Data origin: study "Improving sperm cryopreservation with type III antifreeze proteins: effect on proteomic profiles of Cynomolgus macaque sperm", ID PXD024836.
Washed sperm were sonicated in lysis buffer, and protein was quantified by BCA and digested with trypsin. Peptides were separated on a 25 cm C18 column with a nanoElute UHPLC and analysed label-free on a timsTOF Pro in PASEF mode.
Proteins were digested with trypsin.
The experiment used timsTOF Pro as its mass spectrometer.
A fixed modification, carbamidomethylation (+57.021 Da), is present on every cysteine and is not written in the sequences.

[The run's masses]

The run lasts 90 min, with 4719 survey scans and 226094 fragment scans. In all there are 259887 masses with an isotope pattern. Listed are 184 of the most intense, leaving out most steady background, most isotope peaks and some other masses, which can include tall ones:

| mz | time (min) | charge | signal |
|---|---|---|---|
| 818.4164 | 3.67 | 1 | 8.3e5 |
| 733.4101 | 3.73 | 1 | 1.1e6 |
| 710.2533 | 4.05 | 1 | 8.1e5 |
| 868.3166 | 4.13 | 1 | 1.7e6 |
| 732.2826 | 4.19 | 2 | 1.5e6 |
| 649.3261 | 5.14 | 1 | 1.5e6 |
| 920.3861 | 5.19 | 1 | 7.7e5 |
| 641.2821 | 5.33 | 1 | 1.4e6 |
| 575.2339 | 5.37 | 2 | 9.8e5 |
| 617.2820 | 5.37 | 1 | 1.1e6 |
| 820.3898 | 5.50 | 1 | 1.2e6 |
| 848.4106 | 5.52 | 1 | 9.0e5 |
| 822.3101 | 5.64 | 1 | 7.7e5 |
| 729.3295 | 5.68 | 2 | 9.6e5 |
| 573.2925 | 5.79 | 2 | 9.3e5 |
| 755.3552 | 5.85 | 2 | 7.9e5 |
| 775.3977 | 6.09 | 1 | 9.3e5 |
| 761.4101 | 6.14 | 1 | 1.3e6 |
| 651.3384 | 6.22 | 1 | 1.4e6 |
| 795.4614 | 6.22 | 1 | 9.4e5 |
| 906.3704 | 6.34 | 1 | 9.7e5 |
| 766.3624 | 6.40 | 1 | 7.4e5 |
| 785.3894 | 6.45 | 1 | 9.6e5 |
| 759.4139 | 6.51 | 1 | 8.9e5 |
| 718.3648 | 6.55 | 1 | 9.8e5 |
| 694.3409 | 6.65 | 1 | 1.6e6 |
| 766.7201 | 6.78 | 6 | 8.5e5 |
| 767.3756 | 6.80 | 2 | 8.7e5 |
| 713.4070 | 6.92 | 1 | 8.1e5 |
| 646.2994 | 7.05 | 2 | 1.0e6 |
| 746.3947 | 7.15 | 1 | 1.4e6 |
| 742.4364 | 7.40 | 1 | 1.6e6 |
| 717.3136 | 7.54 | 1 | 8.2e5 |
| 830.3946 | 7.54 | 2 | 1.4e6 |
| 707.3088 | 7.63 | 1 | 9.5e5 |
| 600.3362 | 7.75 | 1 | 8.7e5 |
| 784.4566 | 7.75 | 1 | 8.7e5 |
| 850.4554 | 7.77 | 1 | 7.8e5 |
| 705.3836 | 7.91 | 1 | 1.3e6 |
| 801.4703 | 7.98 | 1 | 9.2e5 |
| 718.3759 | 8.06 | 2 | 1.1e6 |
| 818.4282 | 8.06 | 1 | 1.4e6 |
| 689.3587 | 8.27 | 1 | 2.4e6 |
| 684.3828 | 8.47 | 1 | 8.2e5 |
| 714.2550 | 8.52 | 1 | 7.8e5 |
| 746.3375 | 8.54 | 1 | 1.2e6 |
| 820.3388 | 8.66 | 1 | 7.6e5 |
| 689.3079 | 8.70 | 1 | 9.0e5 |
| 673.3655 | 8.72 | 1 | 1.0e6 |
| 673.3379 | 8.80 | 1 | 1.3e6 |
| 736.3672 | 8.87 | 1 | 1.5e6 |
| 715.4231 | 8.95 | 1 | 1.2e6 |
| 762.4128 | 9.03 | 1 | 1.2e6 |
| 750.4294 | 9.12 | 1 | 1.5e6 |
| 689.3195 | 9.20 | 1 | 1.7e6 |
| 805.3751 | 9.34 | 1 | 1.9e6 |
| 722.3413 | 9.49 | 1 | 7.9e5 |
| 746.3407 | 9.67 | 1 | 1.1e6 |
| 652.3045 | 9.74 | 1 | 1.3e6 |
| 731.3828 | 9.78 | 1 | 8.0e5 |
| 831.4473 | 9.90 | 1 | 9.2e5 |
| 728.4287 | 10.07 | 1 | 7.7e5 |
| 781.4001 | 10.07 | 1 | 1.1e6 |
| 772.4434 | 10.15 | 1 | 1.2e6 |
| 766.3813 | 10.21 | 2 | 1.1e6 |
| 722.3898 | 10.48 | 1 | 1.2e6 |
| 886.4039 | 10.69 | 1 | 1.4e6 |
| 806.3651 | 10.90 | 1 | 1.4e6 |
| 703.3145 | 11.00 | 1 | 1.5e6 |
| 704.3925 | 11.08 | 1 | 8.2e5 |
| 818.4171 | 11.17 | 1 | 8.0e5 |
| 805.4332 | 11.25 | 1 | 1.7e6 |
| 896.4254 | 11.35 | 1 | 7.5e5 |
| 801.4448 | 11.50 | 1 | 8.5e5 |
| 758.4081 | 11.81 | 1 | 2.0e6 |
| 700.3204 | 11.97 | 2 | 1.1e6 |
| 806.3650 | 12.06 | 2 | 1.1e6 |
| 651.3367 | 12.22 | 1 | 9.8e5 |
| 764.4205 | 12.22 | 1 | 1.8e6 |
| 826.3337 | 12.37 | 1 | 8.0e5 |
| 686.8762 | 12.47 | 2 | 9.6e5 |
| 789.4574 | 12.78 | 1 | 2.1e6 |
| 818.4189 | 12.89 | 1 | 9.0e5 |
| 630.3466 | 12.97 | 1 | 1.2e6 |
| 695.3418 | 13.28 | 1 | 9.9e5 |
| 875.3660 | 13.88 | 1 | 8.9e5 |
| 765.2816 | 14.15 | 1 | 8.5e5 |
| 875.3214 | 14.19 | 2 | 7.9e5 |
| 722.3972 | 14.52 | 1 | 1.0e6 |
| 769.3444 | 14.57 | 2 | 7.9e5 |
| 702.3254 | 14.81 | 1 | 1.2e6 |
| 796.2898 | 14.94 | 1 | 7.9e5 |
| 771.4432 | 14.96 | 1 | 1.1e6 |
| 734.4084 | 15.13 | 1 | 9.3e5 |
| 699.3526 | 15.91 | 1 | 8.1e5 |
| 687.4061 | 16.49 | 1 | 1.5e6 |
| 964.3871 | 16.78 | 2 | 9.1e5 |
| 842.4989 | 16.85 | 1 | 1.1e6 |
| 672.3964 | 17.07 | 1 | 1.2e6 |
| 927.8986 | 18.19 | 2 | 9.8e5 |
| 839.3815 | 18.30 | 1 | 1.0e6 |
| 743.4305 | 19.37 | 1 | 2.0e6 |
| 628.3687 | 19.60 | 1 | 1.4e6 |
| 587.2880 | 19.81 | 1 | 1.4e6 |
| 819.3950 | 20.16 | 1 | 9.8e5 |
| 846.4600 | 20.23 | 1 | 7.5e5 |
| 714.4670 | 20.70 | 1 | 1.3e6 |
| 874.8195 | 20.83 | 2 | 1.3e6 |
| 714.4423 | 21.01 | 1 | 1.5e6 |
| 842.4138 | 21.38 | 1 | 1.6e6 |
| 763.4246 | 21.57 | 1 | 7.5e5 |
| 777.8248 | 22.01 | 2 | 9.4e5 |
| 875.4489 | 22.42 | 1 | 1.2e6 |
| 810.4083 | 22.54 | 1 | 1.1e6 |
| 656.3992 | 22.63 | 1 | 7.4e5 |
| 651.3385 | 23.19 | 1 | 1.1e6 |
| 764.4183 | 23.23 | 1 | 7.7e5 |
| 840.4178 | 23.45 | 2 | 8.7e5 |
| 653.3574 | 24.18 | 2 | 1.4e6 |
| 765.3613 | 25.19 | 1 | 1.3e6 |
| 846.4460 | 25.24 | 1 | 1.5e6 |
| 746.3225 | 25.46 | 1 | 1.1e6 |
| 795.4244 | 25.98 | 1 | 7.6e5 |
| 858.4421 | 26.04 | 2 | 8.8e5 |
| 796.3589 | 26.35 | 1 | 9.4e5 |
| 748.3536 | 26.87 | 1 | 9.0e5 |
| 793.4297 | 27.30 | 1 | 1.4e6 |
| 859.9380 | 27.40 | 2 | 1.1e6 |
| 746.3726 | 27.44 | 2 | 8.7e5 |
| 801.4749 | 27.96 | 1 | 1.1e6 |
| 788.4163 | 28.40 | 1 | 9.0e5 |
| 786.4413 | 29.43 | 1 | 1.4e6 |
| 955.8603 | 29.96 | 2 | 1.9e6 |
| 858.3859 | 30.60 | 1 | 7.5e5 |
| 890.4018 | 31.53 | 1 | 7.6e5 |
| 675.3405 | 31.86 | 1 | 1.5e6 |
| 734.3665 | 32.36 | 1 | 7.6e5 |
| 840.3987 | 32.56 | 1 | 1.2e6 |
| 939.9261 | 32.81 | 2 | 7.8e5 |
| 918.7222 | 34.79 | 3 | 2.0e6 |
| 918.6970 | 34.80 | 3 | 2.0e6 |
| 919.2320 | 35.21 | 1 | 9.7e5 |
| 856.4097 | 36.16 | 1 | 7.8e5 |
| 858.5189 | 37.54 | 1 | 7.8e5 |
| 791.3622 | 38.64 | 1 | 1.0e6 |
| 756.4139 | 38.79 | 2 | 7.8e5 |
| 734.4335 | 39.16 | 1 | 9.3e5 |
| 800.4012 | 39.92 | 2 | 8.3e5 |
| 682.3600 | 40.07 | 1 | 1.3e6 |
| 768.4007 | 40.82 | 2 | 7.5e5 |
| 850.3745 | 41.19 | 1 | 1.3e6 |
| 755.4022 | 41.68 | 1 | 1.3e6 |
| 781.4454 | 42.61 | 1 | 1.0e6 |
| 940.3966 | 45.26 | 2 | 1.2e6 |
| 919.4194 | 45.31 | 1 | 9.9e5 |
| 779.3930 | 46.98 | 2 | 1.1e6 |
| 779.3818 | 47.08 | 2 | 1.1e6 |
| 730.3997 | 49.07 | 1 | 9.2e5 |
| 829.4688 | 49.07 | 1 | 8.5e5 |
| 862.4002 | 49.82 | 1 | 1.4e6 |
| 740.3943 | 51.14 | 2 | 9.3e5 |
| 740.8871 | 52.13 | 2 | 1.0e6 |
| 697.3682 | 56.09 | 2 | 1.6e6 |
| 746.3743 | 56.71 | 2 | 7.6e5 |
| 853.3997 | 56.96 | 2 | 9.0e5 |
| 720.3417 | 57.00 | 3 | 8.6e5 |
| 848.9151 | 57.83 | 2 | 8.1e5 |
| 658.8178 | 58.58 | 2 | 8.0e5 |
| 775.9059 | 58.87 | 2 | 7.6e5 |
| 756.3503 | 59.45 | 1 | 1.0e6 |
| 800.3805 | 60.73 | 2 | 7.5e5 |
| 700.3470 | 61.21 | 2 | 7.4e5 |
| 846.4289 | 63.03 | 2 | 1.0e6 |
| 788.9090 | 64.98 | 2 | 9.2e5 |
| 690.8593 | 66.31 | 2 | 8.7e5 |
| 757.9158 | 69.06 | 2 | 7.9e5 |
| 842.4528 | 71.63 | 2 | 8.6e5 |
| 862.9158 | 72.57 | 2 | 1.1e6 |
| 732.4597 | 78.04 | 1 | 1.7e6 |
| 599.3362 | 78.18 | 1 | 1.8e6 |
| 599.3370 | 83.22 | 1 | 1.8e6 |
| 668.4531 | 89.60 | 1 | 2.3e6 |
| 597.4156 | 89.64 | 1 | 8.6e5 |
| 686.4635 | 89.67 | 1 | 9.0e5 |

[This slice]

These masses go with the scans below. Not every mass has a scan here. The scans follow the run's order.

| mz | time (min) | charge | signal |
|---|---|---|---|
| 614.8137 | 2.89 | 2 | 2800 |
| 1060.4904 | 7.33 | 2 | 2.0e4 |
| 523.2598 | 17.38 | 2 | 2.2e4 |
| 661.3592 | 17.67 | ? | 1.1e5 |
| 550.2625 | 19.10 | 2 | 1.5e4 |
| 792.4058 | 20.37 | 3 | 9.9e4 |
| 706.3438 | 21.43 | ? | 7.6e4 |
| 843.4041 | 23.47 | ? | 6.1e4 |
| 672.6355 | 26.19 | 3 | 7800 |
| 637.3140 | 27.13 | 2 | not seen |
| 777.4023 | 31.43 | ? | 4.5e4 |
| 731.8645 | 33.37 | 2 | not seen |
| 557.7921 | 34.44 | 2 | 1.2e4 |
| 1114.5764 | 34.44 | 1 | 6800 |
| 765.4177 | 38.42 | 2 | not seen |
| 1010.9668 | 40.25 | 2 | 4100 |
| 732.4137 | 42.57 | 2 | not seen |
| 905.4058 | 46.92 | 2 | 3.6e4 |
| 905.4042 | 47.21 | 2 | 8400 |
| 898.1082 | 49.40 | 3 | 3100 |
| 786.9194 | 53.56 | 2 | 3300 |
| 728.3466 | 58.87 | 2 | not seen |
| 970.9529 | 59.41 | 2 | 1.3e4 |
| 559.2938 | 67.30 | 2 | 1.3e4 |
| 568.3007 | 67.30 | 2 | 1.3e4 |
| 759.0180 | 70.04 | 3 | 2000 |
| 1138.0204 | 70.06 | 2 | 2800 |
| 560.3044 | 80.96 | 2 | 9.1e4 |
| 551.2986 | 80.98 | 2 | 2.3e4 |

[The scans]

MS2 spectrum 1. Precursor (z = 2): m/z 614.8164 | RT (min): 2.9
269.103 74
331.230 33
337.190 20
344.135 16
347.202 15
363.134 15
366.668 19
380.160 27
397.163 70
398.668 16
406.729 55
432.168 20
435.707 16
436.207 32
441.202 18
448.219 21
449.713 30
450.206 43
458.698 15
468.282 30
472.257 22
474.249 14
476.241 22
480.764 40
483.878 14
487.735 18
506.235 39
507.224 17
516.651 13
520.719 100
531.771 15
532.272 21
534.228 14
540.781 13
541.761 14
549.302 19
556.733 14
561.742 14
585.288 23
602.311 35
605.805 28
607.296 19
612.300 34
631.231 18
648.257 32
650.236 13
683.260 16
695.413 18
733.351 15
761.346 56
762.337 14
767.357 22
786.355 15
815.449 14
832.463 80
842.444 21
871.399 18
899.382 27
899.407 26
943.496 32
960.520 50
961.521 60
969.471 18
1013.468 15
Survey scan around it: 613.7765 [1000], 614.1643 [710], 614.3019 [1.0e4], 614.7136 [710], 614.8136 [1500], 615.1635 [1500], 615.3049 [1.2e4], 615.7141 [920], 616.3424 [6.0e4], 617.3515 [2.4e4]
Suggested sequence: MHQHNIHLAK (99%)
Peak identities: 269.103 is b2 | 331.230 is y3 | 397.163 is b3 | 441.202 is b7-NH3++ | 449.713 is b7++ | 468.282 is y4 | 472.257 is y8-NH3++ | 480.764 is y8++ | 506.235 is b8++ | 534.228 is b4 | 540.781 is y9-NH3++ | 541.761 is b9++ | 549.302 is y9++ | 605.805 is p-H2O++ | 631.231 is b5-NH3 | 648.257 is b5 | 695.413 is y6 | 733.351 is a6 | 761.346 is b6 | 815.449 is y7-NH3 | 832.463 is y7 | 943.496 is y8-NH3 | 960.520 is y8 | 961.521 is y8 isotope

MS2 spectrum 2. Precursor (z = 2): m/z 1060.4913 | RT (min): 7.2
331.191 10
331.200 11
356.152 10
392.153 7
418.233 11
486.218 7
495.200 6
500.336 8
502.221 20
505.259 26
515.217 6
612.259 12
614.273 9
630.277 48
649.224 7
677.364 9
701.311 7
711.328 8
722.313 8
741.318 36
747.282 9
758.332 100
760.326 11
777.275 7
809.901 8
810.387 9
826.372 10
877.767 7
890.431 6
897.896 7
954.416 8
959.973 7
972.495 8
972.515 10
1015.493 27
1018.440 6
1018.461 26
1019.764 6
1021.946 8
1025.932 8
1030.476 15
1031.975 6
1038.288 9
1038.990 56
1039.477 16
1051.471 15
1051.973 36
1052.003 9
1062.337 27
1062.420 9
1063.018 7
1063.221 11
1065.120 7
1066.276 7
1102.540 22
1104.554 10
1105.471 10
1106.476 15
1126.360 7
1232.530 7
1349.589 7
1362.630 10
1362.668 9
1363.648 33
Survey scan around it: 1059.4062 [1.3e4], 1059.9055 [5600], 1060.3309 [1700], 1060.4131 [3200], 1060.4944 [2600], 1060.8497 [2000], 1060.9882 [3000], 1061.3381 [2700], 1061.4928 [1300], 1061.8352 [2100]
Suggested sequence: GSQTQQQPYSPQNK(carb)SSPSK (80%)
Peak identities: 331.200 is y3 | 356.152 is b4-H2O | 418.233 is y4 | 502.221 is b5 | 505.259 is y5 | 612.259 is b6-H2O | 630.277 is b6 | 741.318 is b7-NH3 | 758.332 is b7 | 809.901 is y14++ | 1015.493 is y9 | 1018.461 is b9 | 1031.975 is y18++ | 1051.471 is p-H2O++ | 1051.973 is p-H2O++ isotope | 1052.003 is p-NH3++ | 1102.540 is y10 | 1105.471 is b10 | 1362.668 is y12

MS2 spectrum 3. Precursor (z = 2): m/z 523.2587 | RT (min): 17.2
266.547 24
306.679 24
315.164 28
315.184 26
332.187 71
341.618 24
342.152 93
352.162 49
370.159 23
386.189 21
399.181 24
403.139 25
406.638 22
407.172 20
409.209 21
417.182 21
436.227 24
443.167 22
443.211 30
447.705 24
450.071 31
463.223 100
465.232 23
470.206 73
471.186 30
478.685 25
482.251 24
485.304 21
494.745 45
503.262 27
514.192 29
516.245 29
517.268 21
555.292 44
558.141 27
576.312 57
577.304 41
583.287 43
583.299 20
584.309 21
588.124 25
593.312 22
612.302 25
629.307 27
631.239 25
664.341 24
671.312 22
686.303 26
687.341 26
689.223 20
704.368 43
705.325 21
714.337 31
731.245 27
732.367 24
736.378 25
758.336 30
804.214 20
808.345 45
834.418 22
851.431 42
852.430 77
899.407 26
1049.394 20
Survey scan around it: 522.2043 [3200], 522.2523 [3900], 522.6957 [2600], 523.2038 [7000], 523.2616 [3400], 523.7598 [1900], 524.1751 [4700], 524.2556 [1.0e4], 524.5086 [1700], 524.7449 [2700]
Suggested sequence: GHFQLMQGK (99%)
Peak identities: 315.164 is y3-NH3 | 332.187 is y3 | 342.152 is b3 | 463.223 is y4 | 470.206 is b4 | 494.745 is y8++ | 576.312 is y5 | 583.299 is b5 | 687.341 is y6-NH3 | 704.368 is y6 | 714.337 is b6 | 834.418 is y7-NH3 | 851.431 is y7 | 899.407 is b8

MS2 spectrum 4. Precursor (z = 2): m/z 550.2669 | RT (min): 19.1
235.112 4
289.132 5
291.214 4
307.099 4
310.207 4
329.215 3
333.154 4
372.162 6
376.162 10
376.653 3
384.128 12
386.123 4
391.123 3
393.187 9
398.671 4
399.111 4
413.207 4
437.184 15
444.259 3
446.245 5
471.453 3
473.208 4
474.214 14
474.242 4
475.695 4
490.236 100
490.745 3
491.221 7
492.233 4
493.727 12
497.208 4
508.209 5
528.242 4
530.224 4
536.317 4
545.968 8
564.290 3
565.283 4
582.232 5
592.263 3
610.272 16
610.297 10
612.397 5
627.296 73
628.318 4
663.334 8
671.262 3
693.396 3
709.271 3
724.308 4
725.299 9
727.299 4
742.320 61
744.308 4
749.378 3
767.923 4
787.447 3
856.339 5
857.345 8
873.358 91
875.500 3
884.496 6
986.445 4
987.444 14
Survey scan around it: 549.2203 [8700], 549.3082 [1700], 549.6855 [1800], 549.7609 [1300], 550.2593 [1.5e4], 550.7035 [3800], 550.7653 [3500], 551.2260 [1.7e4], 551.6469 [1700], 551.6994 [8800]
Suggested sequence: LIMDHPSMR (99%)
Peak identities: 289.132 is y2-NH3 | 376.162 is y3-NH3 | 384.128 is internal MDH | 393.187 is y3 | 437.184 is y7++ | 473.208 is y4-NH3 | 490.236 is y4 | 493.727 is y8++ | 610.272 is y5-NH3 | 610.297 is b5 | 627.296 is y5 | 724.308 is y6-H2O | 725.299 is y6-NH3 | 742.320 is y6 | 856.339 is y7-NH3 | 873.358 is y7 | 986.445 is y8

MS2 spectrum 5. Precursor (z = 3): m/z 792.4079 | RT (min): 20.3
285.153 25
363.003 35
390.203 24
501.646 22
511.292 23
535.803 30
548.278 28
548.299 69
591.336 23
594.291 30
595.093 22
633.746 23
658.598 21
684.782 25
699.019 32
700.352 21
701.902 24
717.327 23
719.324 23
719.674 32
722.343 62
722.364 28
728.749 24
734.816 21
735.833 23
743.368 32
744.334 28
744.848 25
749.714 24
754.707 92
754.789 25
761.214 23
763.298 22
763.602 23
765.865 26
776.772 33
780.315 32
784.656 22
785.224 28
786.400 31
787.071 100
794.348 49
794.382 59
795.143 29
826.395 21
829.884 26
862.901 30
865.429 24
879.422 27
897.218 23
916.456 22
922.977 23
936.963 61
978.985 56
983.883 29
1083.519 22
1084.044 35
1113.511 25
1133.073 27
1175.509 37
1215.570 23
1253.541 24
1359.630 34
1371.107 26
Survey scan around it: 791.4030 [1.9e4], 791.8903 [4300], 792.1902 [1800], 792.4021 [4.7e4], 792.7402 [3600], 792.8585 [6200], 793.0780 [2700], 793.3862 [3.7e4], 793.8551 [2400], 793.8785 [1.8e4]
Suggested sequence: IPAHQAADLSSNTHSQVLLTGSK (45%)
Peak identities: 594.291 is b12-H2O++ | 722.343 is b14++ | 722.364 is y21+++ | 754.707 is y22+++ | 765.865 is b15++ | 786.400 is p-H2O+++ | 829.884 is b16++ | 879.422 is b17++ | 978.985 is y19++

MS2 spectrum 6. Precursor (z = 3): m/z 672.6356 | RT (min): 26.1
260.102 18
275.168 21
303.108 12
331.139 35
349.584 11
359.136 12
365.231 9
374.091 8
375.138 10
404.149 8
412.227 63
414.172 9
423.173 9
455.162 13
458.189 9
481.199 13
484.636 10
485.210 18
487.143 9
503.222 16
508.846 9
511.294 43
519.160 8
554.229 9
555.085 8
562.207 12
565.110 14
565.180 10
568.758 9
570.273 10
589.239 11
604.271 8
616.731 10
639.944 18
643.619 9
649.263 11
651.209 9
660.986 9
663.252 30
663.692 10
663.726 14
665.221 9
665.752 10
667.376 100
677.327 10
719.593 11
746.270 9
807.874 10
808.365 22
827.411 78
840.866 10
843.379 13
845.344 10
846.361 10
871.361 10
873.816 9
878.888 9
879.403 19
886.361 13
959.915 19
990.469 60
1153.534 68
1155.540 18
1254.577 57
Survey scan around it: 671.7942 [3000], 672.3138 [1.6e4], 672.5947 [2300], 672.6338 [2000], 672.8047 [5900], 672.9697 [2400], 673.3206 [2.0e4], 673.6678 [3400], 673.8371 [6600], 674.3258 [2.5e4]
Suggested sequence: VCAACTVTYYCGVVHQK (99%)
Peak identities: 260.102 is b2 | 275.168 is y2 | 303.108 is internal CAA | 331.139 is b3 | 412.227 is y3 | 511.294 is y4 | 562.207 is b5 | 568.758 is y9-NH3++ | 663.252 is b6 | 667.376 is y6 | 677.327 is y11++ | 807.874 is y13++ | 827.411 is y7 | 843.379 is y14++ | 845.344 is b8-H2O | 871.361 is b15++ | 878.888 is y15++ | 990.469 is y8 | 1153.534 is y9 | 1254.577 is y10

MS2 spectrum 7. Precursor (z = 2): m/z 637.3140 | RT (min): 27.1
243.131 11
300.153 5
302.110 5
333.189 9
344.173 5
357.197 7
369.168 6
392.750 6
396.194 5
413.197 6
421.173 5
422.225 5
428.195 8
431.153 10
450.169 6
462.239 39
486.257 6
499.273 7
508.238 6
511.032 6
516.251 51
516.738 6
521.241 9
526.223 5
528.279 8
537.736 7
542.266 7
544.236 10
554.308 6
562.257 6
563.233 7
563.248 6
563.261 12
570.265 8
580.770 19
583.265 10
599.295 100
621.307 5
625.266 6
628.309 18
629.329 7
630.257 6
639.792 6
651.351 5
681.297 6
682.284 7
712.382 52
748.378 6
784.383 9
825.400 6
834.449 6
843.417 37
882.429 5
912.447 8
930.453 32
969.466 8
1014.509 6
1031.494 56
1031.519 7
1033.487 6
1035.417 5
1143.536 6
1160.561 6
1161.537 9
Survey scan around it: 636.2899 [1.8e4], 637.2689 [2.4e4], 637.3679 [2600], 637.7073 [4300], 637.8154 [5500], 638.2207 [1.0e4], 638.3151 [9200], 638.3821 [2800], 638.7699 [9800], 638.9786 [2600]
Suggested sequence: LETSMIHWTR (99%)
Peak identities: 243.131 is b2 | 344.173 is b3 | 413.197 is b4-H2O | 462.239 is y3 | 516.251 is y8++ | 544.236 is b5-H2O | 562.257 is b5 | 580.770 is y9++ | 599.295 is y4 | 628.309 is p-H2O++ | 712.382 is y5 | 825.400 is y6-H2O | 843.417 is y6 | 912.447 is y7-H2O | 930.453 is y7 | 1031.519 is y8 | 1143.536 is y9-NH3 | 1160.561 is y9

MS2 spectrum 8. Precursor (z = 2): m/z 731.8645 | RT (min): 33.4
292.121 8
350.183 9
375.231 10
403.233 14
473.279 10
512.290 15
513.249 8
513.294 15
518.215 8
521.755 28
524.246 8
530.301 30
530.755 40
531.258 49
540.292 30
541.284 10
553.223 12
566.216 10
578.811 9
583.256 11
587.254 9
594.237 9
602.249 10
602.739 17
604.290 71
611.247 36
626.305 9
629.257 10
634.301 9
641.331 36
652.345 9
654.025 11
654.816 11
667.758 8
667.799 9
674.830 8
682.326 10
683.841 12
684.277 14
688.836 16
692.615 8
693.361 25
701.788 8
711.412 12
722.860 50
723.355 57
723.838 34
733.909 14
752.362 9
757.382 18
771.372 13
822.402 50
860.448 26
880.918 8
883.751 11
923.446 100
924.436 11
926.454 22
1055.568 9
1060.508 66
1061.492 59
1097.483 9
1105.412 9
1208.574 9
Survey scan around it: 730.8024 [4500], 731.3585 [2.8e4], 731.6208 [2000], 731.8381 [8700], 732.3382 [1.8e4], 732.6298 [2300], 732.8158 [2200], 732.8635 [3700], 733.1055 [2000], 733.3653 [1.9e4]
Suggested sequence: VGVFHTEYGALNR (99%)
Peak identities: 403.233 is b4 | 473.279 is y4 | 512.290 is a5 | 521.755 is y9-H2O++ | 530.301 is y5 | 530.755 is y9++ | 531.258 is b10++ | 540.292 is b5 | 604.290 is y10++ | 641.331 is b6 | 682.326 is y12++ | 693.361 is y6 | 722.860 is p-H2O++ | 723.355 is p-NH3++ | 752.362 is b7-H2O | 822.402 is y7 | 923.446 is y8 | 1060.508 is y9 | 1061.492 is b10

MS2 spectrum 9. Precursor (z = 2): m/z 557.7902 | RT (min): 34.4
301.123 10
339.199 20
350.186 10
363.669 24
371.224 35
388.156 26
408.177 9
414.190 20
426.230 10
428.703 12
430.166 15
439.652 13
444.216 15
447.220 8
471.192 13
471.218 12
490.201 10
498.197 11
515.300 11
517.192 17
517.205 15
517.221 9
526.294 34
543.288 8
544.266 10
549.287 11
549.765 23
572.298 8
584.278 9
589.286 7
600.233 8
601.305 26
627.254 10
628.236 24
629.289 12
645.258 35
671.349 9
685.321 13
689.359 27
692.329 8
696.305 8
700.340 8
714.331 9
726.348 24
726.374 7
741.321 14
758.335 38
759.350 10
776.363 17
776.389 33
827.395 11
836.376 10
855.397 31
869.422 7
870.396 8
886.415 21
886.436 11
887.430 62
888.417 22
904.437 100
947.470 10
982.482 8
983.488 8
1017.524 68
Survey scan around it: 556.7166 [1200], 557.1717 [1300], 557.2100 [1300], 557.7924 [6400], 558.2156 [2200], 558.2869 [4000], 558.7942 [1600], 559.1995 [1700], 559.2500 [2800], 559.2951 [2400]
Suggested sequence: PLQSYHELK (99%)
Peak identities: 301.123 is internal YH | 339.199 is b3 | 371.224 is y3-H2O | 388.156 is internal SYH | 426.230 is b4 | 430.166 is internal YHE | 444.216 is y7-NH3++ | 526.294 is y4 | 589.286 is b5 | 671.349 is y5-H2O | 689.359 is y5 | 726.348 is b6 | 759.350 is y6-NH3 | 776.389 is y6 | 827.395 is a7 | 855.397 is b7 | 886.436 is y7-H2O | 904.437 is y7 | 1017.524 is y8

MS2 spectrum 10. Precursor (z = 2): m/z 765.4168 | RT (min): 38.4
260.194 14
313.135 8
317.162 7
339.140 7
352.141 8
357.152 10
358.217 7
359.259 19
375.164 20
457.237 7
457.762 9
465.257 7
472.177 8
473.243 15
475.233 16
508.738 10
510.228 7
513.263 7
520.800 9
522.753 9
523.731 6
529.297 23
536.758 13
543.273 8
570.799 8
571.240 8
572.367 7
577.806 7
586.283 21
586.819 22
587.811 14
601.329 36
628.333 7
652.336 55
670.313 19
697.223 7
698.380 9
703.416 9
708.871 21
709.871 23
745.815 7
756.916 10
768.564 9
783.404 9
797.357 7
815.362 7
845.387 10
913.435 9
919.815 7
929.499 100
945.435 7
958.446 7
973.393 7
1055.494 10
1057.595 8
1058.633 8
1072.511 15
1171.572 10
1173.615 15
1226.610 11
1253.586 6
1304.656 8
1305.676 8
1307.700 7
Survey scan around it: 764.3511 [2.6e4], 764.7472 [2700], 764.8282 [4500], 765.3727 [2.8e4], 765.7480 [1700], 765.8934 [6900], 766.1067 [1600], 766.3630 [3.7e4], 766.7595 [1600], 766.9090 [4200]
Suggested sequence: ILMDKPEMNVVLK (99%)
Peak identities: 260.194 is y2 | 358.217 is b3 | 359.259 is y3 | 375.164 is internal MDK | 465.257 is y8++ | 473.243 is b4 | 520.800 is y9-NH3++ | 529.297 is y9++ | 536.758 is b9++ | 572.367 is y5 | 577.806 is y10-H2O++ | 586.283 is b10++ | 586.819 is y10++ | 601.329 is b5 | 652.336 is y11++ | 670.313 is internal PEMNVV | 698.380 is b6 | 703.416 is y6 | 708.871 is y12++ | 756.916 is p-NH3++ | 929.499 is y8 | 958.446 is b8 | 1055.494 is b9-NH3 | 1057.595 is y9 | 1072.511 is b9 | 1171.572 is b10

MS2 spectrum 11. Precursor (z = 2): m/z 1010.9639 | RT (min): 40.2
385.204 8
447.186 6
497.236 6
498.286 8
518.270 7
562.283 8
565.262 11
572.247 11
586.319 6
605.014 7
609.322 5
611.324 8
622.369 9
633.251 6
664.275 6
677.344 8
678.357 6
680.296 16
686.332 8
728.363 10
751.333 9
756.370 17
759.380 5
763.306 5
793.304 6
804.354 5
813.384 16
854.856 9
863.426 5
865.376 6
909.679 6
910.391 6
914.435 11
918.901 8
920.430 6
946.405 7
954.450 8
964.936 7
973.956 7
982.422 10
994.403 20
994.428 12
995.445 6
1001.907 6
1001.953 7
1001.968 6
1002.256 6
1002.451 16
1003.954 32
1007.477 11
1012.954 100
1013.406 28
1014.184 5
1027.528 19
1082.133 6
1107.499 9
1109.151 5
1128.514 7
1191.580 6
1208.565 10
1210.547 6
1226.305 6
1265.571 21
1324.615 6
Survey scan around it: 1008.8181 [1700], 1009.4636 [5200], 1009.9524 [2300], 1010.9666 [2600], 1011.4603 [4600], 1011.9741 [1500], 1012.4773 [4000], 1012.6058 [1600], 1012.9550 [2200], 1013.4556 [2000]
Suggested sequence: LAALEEEGTLENADSTAMR (99%)
Peak identities: 385.204 is internal AALE | 498.286 is b5 | 565.262 is y5 | 609.322 is b6-H2O | 680.296 is y6 | 751.333 is y7 | 756.370 is b7 | 813.384 is b8 | 865.376 is y8 | 910.391 is y17-NH3++ | 914.435 is b9 | 918.901 is y17++ | 994.428 is y9 | 1001.968 is p-H2O++ | 1002.451 is p-NH3++ | 1027.528 is b10 | 1107.499 is y10 | 1208.565 is y11 | 1265.571 is y12 | 1324.615 is b13-NH3

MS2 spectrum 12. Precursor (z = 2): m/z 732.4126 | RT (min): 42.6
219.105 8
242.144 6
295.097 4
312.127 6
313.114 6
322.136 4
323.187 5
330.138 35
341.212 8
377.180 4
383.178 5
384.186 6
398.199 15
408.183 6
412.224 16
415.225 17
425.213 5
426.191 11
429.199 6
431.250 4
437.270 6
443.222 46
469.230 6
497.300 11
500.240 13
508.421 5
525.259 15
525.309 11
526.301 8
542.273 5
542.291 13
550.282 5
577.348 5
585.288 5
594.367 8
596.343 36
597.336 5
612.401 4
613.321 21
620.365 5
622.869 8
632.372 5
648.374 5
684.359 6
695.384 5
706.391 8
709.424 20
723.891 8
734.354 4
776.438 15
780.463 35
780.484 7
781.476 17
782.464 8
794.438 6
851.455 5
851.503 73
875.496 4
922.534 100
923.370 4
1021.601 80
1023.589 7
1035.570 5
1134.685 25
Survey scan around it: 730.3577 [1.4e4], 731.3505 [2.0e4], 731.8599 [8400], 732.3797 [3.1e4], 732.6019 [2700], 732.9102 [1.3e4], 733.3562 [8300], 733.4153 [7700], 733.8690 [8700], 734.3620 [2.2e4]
Suggested sequence: SNQLVAAALALHQK (99%)
Peak identities: 312.127 is b3-H2O | 313.114 is b3-NH3 | 330.138 is b3 | 341.212 is internal QLV | 412.224 is y3 | 415.225 is a4 | 425.213 is b4-H2O | 426.191 is b4-NH3 | 443.222 is b4 | 525.259 is b5-NH3 | 525.309 is y4 | 542.291 is b5 | 596.343 is y5 | 613.321 is b6 | 684.359 is b7 | 709.424 is y6 | 723.891 is p-NH3++ | 780.463 is y7 | 851.455 is b9-NH3 | 851.503 is y8 | 922.534 is y9 | 1021.601 is y10 | 1035.570 is b11-NH3 | 1134.685 is y11

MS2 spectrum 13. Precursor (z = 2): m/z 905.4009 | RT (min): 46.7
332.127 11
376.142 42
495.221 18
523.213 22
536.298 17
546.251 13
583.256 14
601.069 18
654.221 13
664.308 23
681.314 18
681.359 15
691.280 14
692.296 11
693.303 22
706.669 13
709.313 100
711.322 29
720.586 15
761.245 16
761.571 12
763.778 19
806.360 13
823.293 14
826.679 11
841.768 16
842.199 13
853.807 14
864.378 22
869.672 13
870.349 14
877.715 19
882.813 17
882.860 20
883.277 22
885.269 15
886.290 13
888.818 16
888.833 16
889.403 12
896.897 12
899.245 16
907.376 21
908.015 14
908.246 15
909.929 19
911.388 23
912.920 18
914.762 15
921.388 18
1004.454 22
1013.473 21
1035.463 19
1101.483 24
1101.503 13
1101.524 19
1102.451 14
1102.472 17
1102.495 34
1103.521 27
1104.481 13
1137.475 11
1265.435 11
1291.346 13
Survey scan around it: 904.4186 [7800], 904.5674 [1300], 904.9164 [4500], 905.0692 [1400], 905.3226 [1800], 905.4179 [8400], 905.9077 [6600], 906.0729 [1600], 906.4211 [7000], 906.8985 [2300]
Suggested sequence: YPDFSVPDESCPALGR (40%)
Peak identities: 376.142 is b3 | 495.221 is a4 | 523.213 is b4 | 681.314 is a6 | 709.313 is b6 | 806.360 is b7 | 889.403 is y8 | 896.897 is p-NH3++ | 921.388 is b8 | 1004.454 is y9 | 1101.503 is y10 | 1137.475 is b10

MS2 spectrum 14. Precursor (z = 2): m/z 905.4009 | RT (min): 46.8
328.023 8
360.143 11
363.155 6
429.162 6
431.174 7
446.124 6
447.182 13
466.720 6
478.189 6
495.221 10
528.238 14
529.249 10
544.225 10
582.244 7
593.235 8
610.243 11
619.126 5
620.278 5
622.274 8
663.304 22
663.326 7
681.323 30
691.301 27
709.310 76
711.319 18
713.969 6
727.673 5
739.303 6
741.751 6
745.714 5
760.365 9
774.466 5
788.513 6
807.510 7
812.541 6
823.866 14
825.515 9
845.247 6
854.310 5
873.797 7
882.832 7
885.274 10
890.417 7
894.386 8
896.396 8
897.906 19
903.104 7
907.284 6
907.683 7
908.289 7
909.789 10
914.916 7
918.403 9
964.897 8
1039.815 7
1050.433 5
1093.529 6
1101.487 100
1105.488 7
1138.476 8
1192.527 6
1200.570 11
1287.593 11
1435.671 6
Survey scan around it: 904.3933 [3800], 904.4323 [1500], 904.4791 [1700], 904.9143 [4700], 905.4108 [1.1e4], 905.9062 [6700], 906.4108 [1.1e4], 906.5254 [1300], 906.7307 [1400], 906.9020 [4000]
Suggested sequence: YPDFSVPDESCPALGR (85%)
Peak identities: 447.182 is internal PDFS | 610.243 is b5 | 691.301 is b6-H2O | 709.310 is b6 | 760.365 is y7 | 823.866 is y15++ | 896.396 is p-H2O++ | 1050.433 is b9 | 1101.487 is y10 | 1200.570 is y11 | 1287.593 is y12

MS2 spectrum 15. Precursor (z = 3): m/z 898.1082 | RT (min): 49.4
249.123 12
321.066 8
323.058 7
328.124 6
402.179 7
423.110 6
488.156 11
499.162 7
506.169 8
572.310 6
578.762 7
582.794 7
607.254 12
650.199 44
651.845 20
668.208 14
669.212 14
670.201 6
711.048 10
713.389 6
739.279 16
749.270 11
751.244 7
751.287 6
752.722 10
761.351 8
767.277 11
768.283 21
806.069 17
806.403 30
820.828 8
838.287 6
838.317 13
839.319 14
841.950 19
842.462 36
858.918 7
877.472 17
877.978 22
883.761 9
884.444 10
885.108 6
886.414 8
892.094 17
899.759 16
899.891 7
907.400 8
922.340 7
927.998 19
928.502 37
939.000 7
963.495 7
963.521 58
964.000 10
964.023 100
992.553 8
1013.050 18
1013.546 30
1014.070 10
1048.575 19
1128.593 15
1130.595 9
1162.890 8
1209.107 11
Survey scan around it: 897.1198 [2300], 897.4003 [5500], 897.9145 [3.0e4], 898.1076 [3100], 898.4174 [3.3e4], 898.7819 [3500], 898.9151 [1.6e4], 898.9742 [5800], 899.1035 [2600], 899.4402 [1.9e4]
Suggested sequence: EFCCAVATAPK(carb)LKPVNSEEMVLR (15%); or EFCCAVATAPKLK(carb)PVNSEEMVLR (10%)
Too few site-determining ions to place the modification firmly.
Peak identities, taking the likeliest candidate: 249.123 is a2 | 402.179 is internal CAVA | 650.199 is b5-H2O | 668.208 is b5 | 739.279 is a6 | 749.270 is b6-H2O | 752.722 is y20+++ | 767.277 is b6 | 806.069 is y21+++ | 806.403 is y21+++ isotope | 838.317 is b7 | 841.950 is y14++ | 877.472 is y15++ | 877.978 is y15++ isotope | 892.094 is p-H2O+++ | 927.998 is y16++ | 928.502 is y16++ isotope | 963.521 is y17++ | 964.023 is y17++ isotope | 1013.050 is y18++ | 1013.546 is y18++ isotope | 1048.575 is y19++ | 1128.593 is y20++

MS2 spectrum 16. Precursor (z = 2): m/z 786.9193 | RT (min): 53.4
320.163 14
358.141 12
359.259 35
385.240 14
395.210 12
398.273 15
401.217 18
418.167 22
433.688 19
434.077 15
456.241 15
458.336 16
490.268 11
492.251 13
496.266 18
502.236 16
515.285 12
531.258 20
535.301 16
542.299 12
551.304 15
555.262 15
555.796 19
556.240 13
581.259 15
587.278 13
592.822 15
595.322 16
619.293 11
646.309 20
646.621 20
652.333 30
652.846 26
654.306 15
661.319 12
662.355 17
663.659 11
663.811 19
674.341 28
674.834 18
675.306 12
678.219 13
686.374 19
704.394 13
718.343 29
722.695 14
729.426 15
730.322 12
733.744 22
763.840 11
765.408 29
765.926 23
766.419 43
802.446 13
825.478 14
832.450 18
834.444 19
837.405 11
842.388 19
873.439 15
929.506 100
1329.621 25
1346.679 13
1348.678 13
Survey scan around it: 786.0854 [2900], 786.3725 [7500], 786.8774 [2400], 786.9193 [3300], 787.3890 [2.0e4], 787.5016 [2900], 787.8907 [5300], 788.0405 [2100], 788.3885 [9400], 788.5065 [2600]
Suggested sequence: ILMDK(carb)PEMNVVLK (30%); or (carb)-ILMDKPEMNVVLK (10%)
Too few site-determining ions to place the modification firmly.
Peak identities, taking the likeliest candidate: 359.259 is y3 | 458.336 is y4 | 542.299 is y9-NH3++ | 686.374 is y6-NH3 | 832.450 is y7 | 929.506 is y8 | 1329.621 is y11-NH3 | 1346.679 is y11

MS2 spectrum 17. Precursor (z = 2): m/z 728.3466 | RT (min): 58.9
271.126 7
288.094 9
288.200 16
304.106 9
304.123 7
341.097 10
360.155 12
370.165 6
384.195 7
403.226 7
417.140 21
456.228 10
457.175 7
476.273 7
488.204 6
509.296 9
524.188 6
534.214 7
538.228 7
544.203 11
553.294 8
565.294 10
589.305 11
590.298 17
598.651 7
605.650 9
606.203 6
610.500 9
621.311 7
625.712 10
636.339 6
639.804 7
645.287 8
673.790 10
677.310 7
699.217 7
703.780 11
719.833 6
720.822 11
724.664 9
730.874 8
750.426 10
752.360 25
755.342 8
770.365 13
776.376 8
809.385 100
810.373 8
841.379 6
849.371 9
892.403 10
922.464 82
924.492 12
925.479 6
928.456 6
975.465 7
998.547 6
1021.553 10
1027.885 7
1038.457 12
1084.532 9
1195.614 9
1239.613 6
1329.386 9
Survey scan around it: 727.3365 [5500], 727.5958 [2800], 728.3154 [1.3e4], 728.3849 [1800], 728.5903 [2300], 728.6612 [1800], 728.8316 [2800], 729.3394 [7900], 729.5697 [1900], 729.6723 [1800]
Suggested sequence: ESSMVLGYWDIR (99%)
Peak identities: 288.200 is y2 | 304.106 is b3 | 403.226 is y3 | 417.140 is b4-H2O | 534.214 is b5 | 589.305 is y4 | 719.833 is p-NH3++ | 752.360 is y5 | 809.385 is y6 | 849.371 is b8-H2O | 922.464 is y7 | 1021.553 is y8 | 1239.613 is y10

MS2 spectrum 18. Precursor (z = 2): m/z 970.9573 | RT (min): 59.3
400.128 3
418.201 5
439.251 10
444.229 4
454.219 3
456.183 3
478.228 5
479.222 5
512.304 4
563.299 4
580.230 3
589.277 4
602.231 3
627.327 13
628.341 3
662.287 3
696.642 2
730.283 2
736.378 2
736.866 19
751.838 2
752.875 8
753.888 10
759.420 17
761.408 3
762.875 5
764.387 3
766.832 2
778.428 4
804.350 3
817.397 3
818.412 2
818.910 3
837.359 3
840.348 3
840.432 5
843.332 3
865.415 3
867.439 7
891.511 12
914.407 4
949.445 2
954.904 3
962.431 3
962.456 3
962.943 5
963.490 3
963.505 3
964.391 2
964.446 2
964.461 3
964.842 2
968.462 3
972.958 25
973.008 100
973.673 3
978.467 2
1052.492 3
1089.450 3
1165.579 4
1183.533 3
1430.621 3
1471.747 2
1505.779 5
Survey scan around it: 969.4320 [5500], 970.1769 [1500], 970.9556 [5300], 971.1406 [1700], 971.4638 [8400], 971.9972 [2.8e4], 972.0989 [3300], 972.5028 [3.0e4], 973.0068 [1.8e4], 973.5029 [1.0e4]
Suggested sequence: IPSITDPNFINNCLDAH (50%)
Peak identities: 512.304 is b5 | 627.327 is b6 | 843.332 is y7 | 914.407 is y16++ | 962.456 is p-NH3++ | 968.462 is b9-NH3

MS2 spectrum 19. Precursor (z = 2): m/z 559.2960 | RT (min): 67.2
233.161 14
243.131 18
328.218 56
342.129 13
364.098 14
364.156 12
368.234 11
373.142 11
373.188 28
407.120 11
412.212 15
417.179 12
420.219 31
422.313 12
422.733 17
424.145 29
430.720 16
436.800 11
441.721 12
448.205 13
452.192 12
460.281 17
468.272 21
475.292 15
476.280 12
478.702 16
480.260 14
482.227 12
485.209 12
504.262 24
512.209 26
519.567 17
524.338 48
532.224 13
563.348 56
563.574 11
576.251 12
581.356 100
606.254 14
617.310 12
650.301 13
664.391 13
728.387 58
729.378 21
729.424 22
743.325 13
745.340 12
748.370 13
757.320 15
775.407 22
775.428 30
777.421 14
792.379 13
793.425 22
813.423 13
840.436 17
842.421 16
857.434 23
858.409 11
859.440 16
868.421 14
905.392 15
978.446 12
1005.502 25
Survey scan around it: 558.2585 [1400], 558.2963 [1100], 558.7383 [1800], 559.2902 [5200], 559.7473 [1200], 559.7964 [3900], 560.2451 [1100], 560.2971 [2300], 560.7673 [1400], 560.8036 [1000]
Suggested sequence: IFEM(ox)GPVLT(-h2o)L (40%); or IFEM(ox)GPVIT(-h2o)L (40%)
The sequence fits with Ile and with Leu.
Peak identities, taking the likeliest candidate: 233.161 is a2 | 328.218 is y3 | 424.145 is internal FEM(ox) | 524.338 is y5 | 563.348 is y6-H2O | 576.251 is b5-H2O | 581.356 is y6 | 664.391 is y7-CH4SO | 728.387 is y7 | 857.434 is y8

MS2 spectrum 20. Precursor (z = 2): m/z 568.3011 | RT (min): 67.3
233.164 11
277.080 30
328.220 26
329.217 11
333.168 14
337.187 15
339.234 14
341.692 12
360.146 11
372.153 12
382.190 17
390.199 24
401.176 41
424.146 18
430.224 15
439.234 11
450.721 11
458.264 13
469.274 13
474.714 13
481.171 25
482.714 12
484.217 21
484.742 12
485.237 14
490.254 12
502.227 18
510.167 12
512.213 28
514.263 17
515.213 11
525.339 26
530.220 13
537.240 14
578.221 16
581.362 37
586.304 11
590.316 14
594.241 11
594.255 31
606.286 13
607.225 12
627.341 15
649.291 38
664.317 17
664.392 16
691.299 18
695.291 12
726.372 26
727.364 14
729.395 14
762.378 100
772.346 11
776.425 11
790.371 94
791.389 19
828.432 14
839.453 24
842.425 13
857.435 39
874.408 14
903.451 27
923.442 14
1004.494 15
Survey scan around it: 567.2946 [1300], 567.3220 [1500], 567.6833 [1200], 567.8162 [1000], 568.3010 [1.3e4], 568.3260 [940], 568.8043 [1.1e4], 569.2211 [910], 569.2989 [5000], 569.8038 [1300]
Suggested sequence: IFEM(ox)GPVLTL (50%); or IFEM(ox)GPVITL (50%)
The sequence fits with Ile and with Leu.
Peak identities, taking the likeliest candidate: 233.164 is a2 | 328.220 is y3-H2O | 390.199 is b3 | 424.146 is internal FEM(ox) | 481.171 is internal FEM(ox)G | 537.240 is b4 | 581.362 is y6-H2O | 594.255 is b5 | 691.299 is b6 | 726.372 is b7-CH4SO | 762.378 is a7 | 772.346 is b7-H2O | 790.371 is b7 | 839.453 is b8-CH4SO | 857.435 is y8-H2O | 903.451 is b8 | 1004.494 is b9

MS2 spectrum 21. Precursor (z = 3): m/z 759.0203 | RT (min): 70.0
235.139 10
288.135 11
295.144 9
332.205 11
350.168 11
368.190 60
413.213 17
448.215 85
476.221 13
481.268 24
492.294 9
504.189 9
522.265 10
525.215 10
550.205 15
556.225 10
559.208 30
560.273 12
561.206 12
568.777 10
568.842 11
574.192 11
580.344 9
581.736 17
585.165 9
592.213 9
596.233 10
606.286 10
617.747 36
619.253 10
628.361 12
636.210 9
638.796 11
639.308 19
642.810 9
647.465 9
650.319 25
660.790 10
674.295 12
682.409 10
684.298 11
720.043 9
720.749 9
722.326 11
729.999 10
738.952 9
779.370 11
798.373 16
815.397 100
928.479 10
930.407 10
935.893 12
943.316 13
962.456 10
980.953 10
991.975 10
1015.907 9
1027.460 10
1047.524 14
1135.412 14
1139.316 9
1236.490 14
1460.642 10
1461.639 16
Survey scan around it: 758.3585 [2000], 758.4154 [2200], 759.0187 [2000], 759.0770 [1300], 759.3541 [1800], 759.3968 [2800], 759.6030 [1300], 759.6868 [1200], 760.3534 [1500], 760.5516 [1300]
Suggested sequence: GQHCDTWSYVLIPAAQPGQF (90%)
Peak identities: 295.144 is a3 | 350.168 is internal SYV | 368.190 is internal PAAQ | 448.215 is y4 | 522.265 is internal PAAQPG | 559.208 is b9-H2O++ | 617.747 is b10++ | 674.295 is b11++ | 722.326 is b12-NH3++ | 798.373 is y8-NH3 | 815.397 is y8 | 928.479 is y9 | 1135.412 is b9 | 1460.642 is b12 | 1461.639 is b12 isotope

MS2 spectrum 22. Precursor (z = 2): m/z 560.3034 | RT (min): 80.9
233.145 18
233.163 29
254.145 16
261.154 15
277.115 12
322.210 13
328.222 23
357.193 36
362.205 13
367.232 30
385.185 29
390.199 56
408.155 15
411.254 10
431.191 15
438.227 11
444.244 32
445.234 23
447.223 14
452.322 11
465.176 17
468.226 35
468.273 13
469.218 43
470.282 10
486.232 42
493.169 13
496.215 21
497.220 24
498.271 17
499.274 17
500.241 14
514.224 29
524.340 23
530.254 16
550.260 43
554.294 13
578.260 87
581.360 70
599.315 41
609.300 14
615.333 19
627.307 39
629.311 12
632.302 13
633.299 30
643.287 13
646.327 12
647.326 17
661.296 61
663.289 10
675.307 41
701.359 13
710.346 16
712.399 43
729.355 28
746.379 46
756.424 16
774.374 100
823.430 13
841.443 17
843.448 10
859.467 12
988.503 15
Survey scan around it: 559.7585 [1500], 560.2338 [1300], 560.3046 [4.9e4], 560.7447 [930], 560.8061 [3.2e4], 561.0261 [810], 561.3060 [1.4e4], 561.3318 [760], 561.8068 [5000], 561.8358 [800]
Suggested sequence: IFEMGPVLTL (50%); or IFEMGPVITL (50%)
The sequence fits with Ile and with Leu.
Peak identities, taking the likeliest candidate: 233.145 is y2 | 233.163 is a2 | 254.145 is internal GPV | 261.154 is b2 | 328.222 is y3-H2O | 362.205 is a3 | 367.232 is internal GPVL | 385.185 is internal MGPV | 390.199 is b3 | 408.155 is internal FEM | 411.254 is internal PVLT | 465.176 is internal FEMG | 524.340 is y5-H2O | 550.260 is a5 | 578.260 is b5 | 581.360 is y6-H2O | 675.307 is b6 | 712.399 is y7-H2O | 746.379 is a7 | 774.374 is b7 | 841.443 is y8-H2O | 859.467 is y8 | 988.503 is b9

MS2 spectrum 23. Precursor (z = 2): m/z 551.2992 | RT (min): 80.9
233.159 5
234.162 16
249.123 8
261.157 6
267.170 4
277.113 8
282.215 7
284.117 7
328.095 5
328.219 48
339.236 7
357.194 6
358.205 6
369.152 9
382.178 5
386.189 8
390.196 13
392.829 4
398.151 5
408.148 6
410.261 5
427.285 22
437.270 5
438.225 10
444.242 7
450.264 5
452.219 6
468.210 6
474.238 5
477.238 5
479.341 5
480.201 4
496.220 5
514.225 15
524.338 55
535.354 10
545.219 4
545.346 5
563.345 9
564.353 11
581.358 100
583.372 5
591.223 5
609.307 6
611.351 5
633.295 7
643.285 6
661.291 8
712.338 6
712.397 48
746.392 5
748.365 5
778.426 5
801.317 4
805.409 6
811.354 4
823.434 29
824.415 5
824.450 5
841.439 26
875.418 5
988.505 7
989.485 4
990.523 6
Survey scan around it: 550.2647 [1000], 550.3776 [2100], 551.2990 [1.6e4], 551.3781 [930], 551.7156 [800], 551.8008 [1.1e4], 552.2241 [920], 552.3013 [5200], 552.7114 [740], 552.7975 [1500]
Suggested sequence: IFEMGPVLT(-h2o)L (45%); or IFEMGPVIT(-h2o)L (45%)
The sequence fits with Ile and with Leu.
Peak identities, taking the likeliest candidate: 233.159 is a2 | 261.157 is b2 | 277.113 is internal FE | 328.219 is y3 | 390.196 is b3 | 427.285 is y4 | 524.338 is y5 | 563.345 is y6-H2O | 581.358 is y6 | 712.397 is y7 | 823.434 is y8-H2O | 841.439 is y8 | 988.505 is y9

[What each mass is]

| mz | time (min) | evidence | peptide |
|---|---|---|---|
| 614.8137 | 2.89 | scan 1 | MHQHNIHLAK |
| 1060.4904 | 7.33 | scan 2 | GSQTQQQPYSPQNK(carb)SSPSK (uncertain) |
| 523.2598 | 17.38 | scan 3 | GHFQLMQGK |
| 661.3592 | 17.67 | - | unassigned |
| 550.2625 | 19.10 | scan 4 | LIMDHPSMR |
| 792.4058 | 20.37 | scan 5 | IPAHQAADLSSNTHSQVLLTGSK (only a guess) |
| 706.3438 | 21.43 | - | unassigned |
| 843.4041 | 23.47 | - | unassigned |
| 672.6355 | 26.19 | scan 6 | VCAACTVTYYCGVVHQK |
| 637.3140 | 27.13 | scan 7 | LETSMIHWTR |
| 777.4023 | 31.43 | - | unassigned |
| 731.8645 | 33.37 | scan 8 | VGVFHTEYGALNR |
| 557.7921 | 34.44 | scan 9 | PLQSYHELK |
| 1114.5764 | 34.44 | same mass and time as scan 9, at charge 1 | PLQSYHELK |
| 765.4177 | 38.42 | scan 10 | ILMDKPEMNVVLK |
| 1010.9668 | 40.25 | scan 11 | LAALEEEGTLENADSTAMR |
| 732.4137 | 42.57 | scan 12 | SNQLVAAALALHQK |
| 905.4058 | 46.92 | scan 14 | YPDFSVPDESCPALGR |
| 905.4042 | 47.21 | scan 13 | YPDFSVPDESCPALGR (only a guess) |
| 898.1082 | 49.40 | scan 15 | EFCCAVATAPK(carb)LKPVNSEEMVLR (only a guess) |
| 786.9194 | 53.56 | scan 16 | ILMDK(carb)PEMNVVLK (only a guess) |
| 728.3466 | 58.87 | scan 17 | ESSMVLGYWDIR |
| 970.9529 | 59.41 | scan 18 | IPSITDPNFINNCLDAH (only a guess) |
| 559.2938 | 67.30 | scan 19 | IFEM(ox)GPVLT(-h2o)L (I or L uncertain) |
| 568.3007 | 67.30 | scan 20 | IFEM(ox)GPVLTL (I or L uncertain) |
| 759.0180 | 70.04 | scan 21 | GQHCDTWSYVLIPAAQPGQF |
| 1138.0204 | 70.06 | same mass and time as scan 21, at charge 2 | GQHCDTWSYVLIPAAQPGQF |
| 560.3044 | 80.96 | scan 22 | IFEMGPVLTL (I or L uncertain) |
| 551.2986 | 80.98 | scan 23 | IFEMGPVLT(-h2o)L (I or L uncertain) |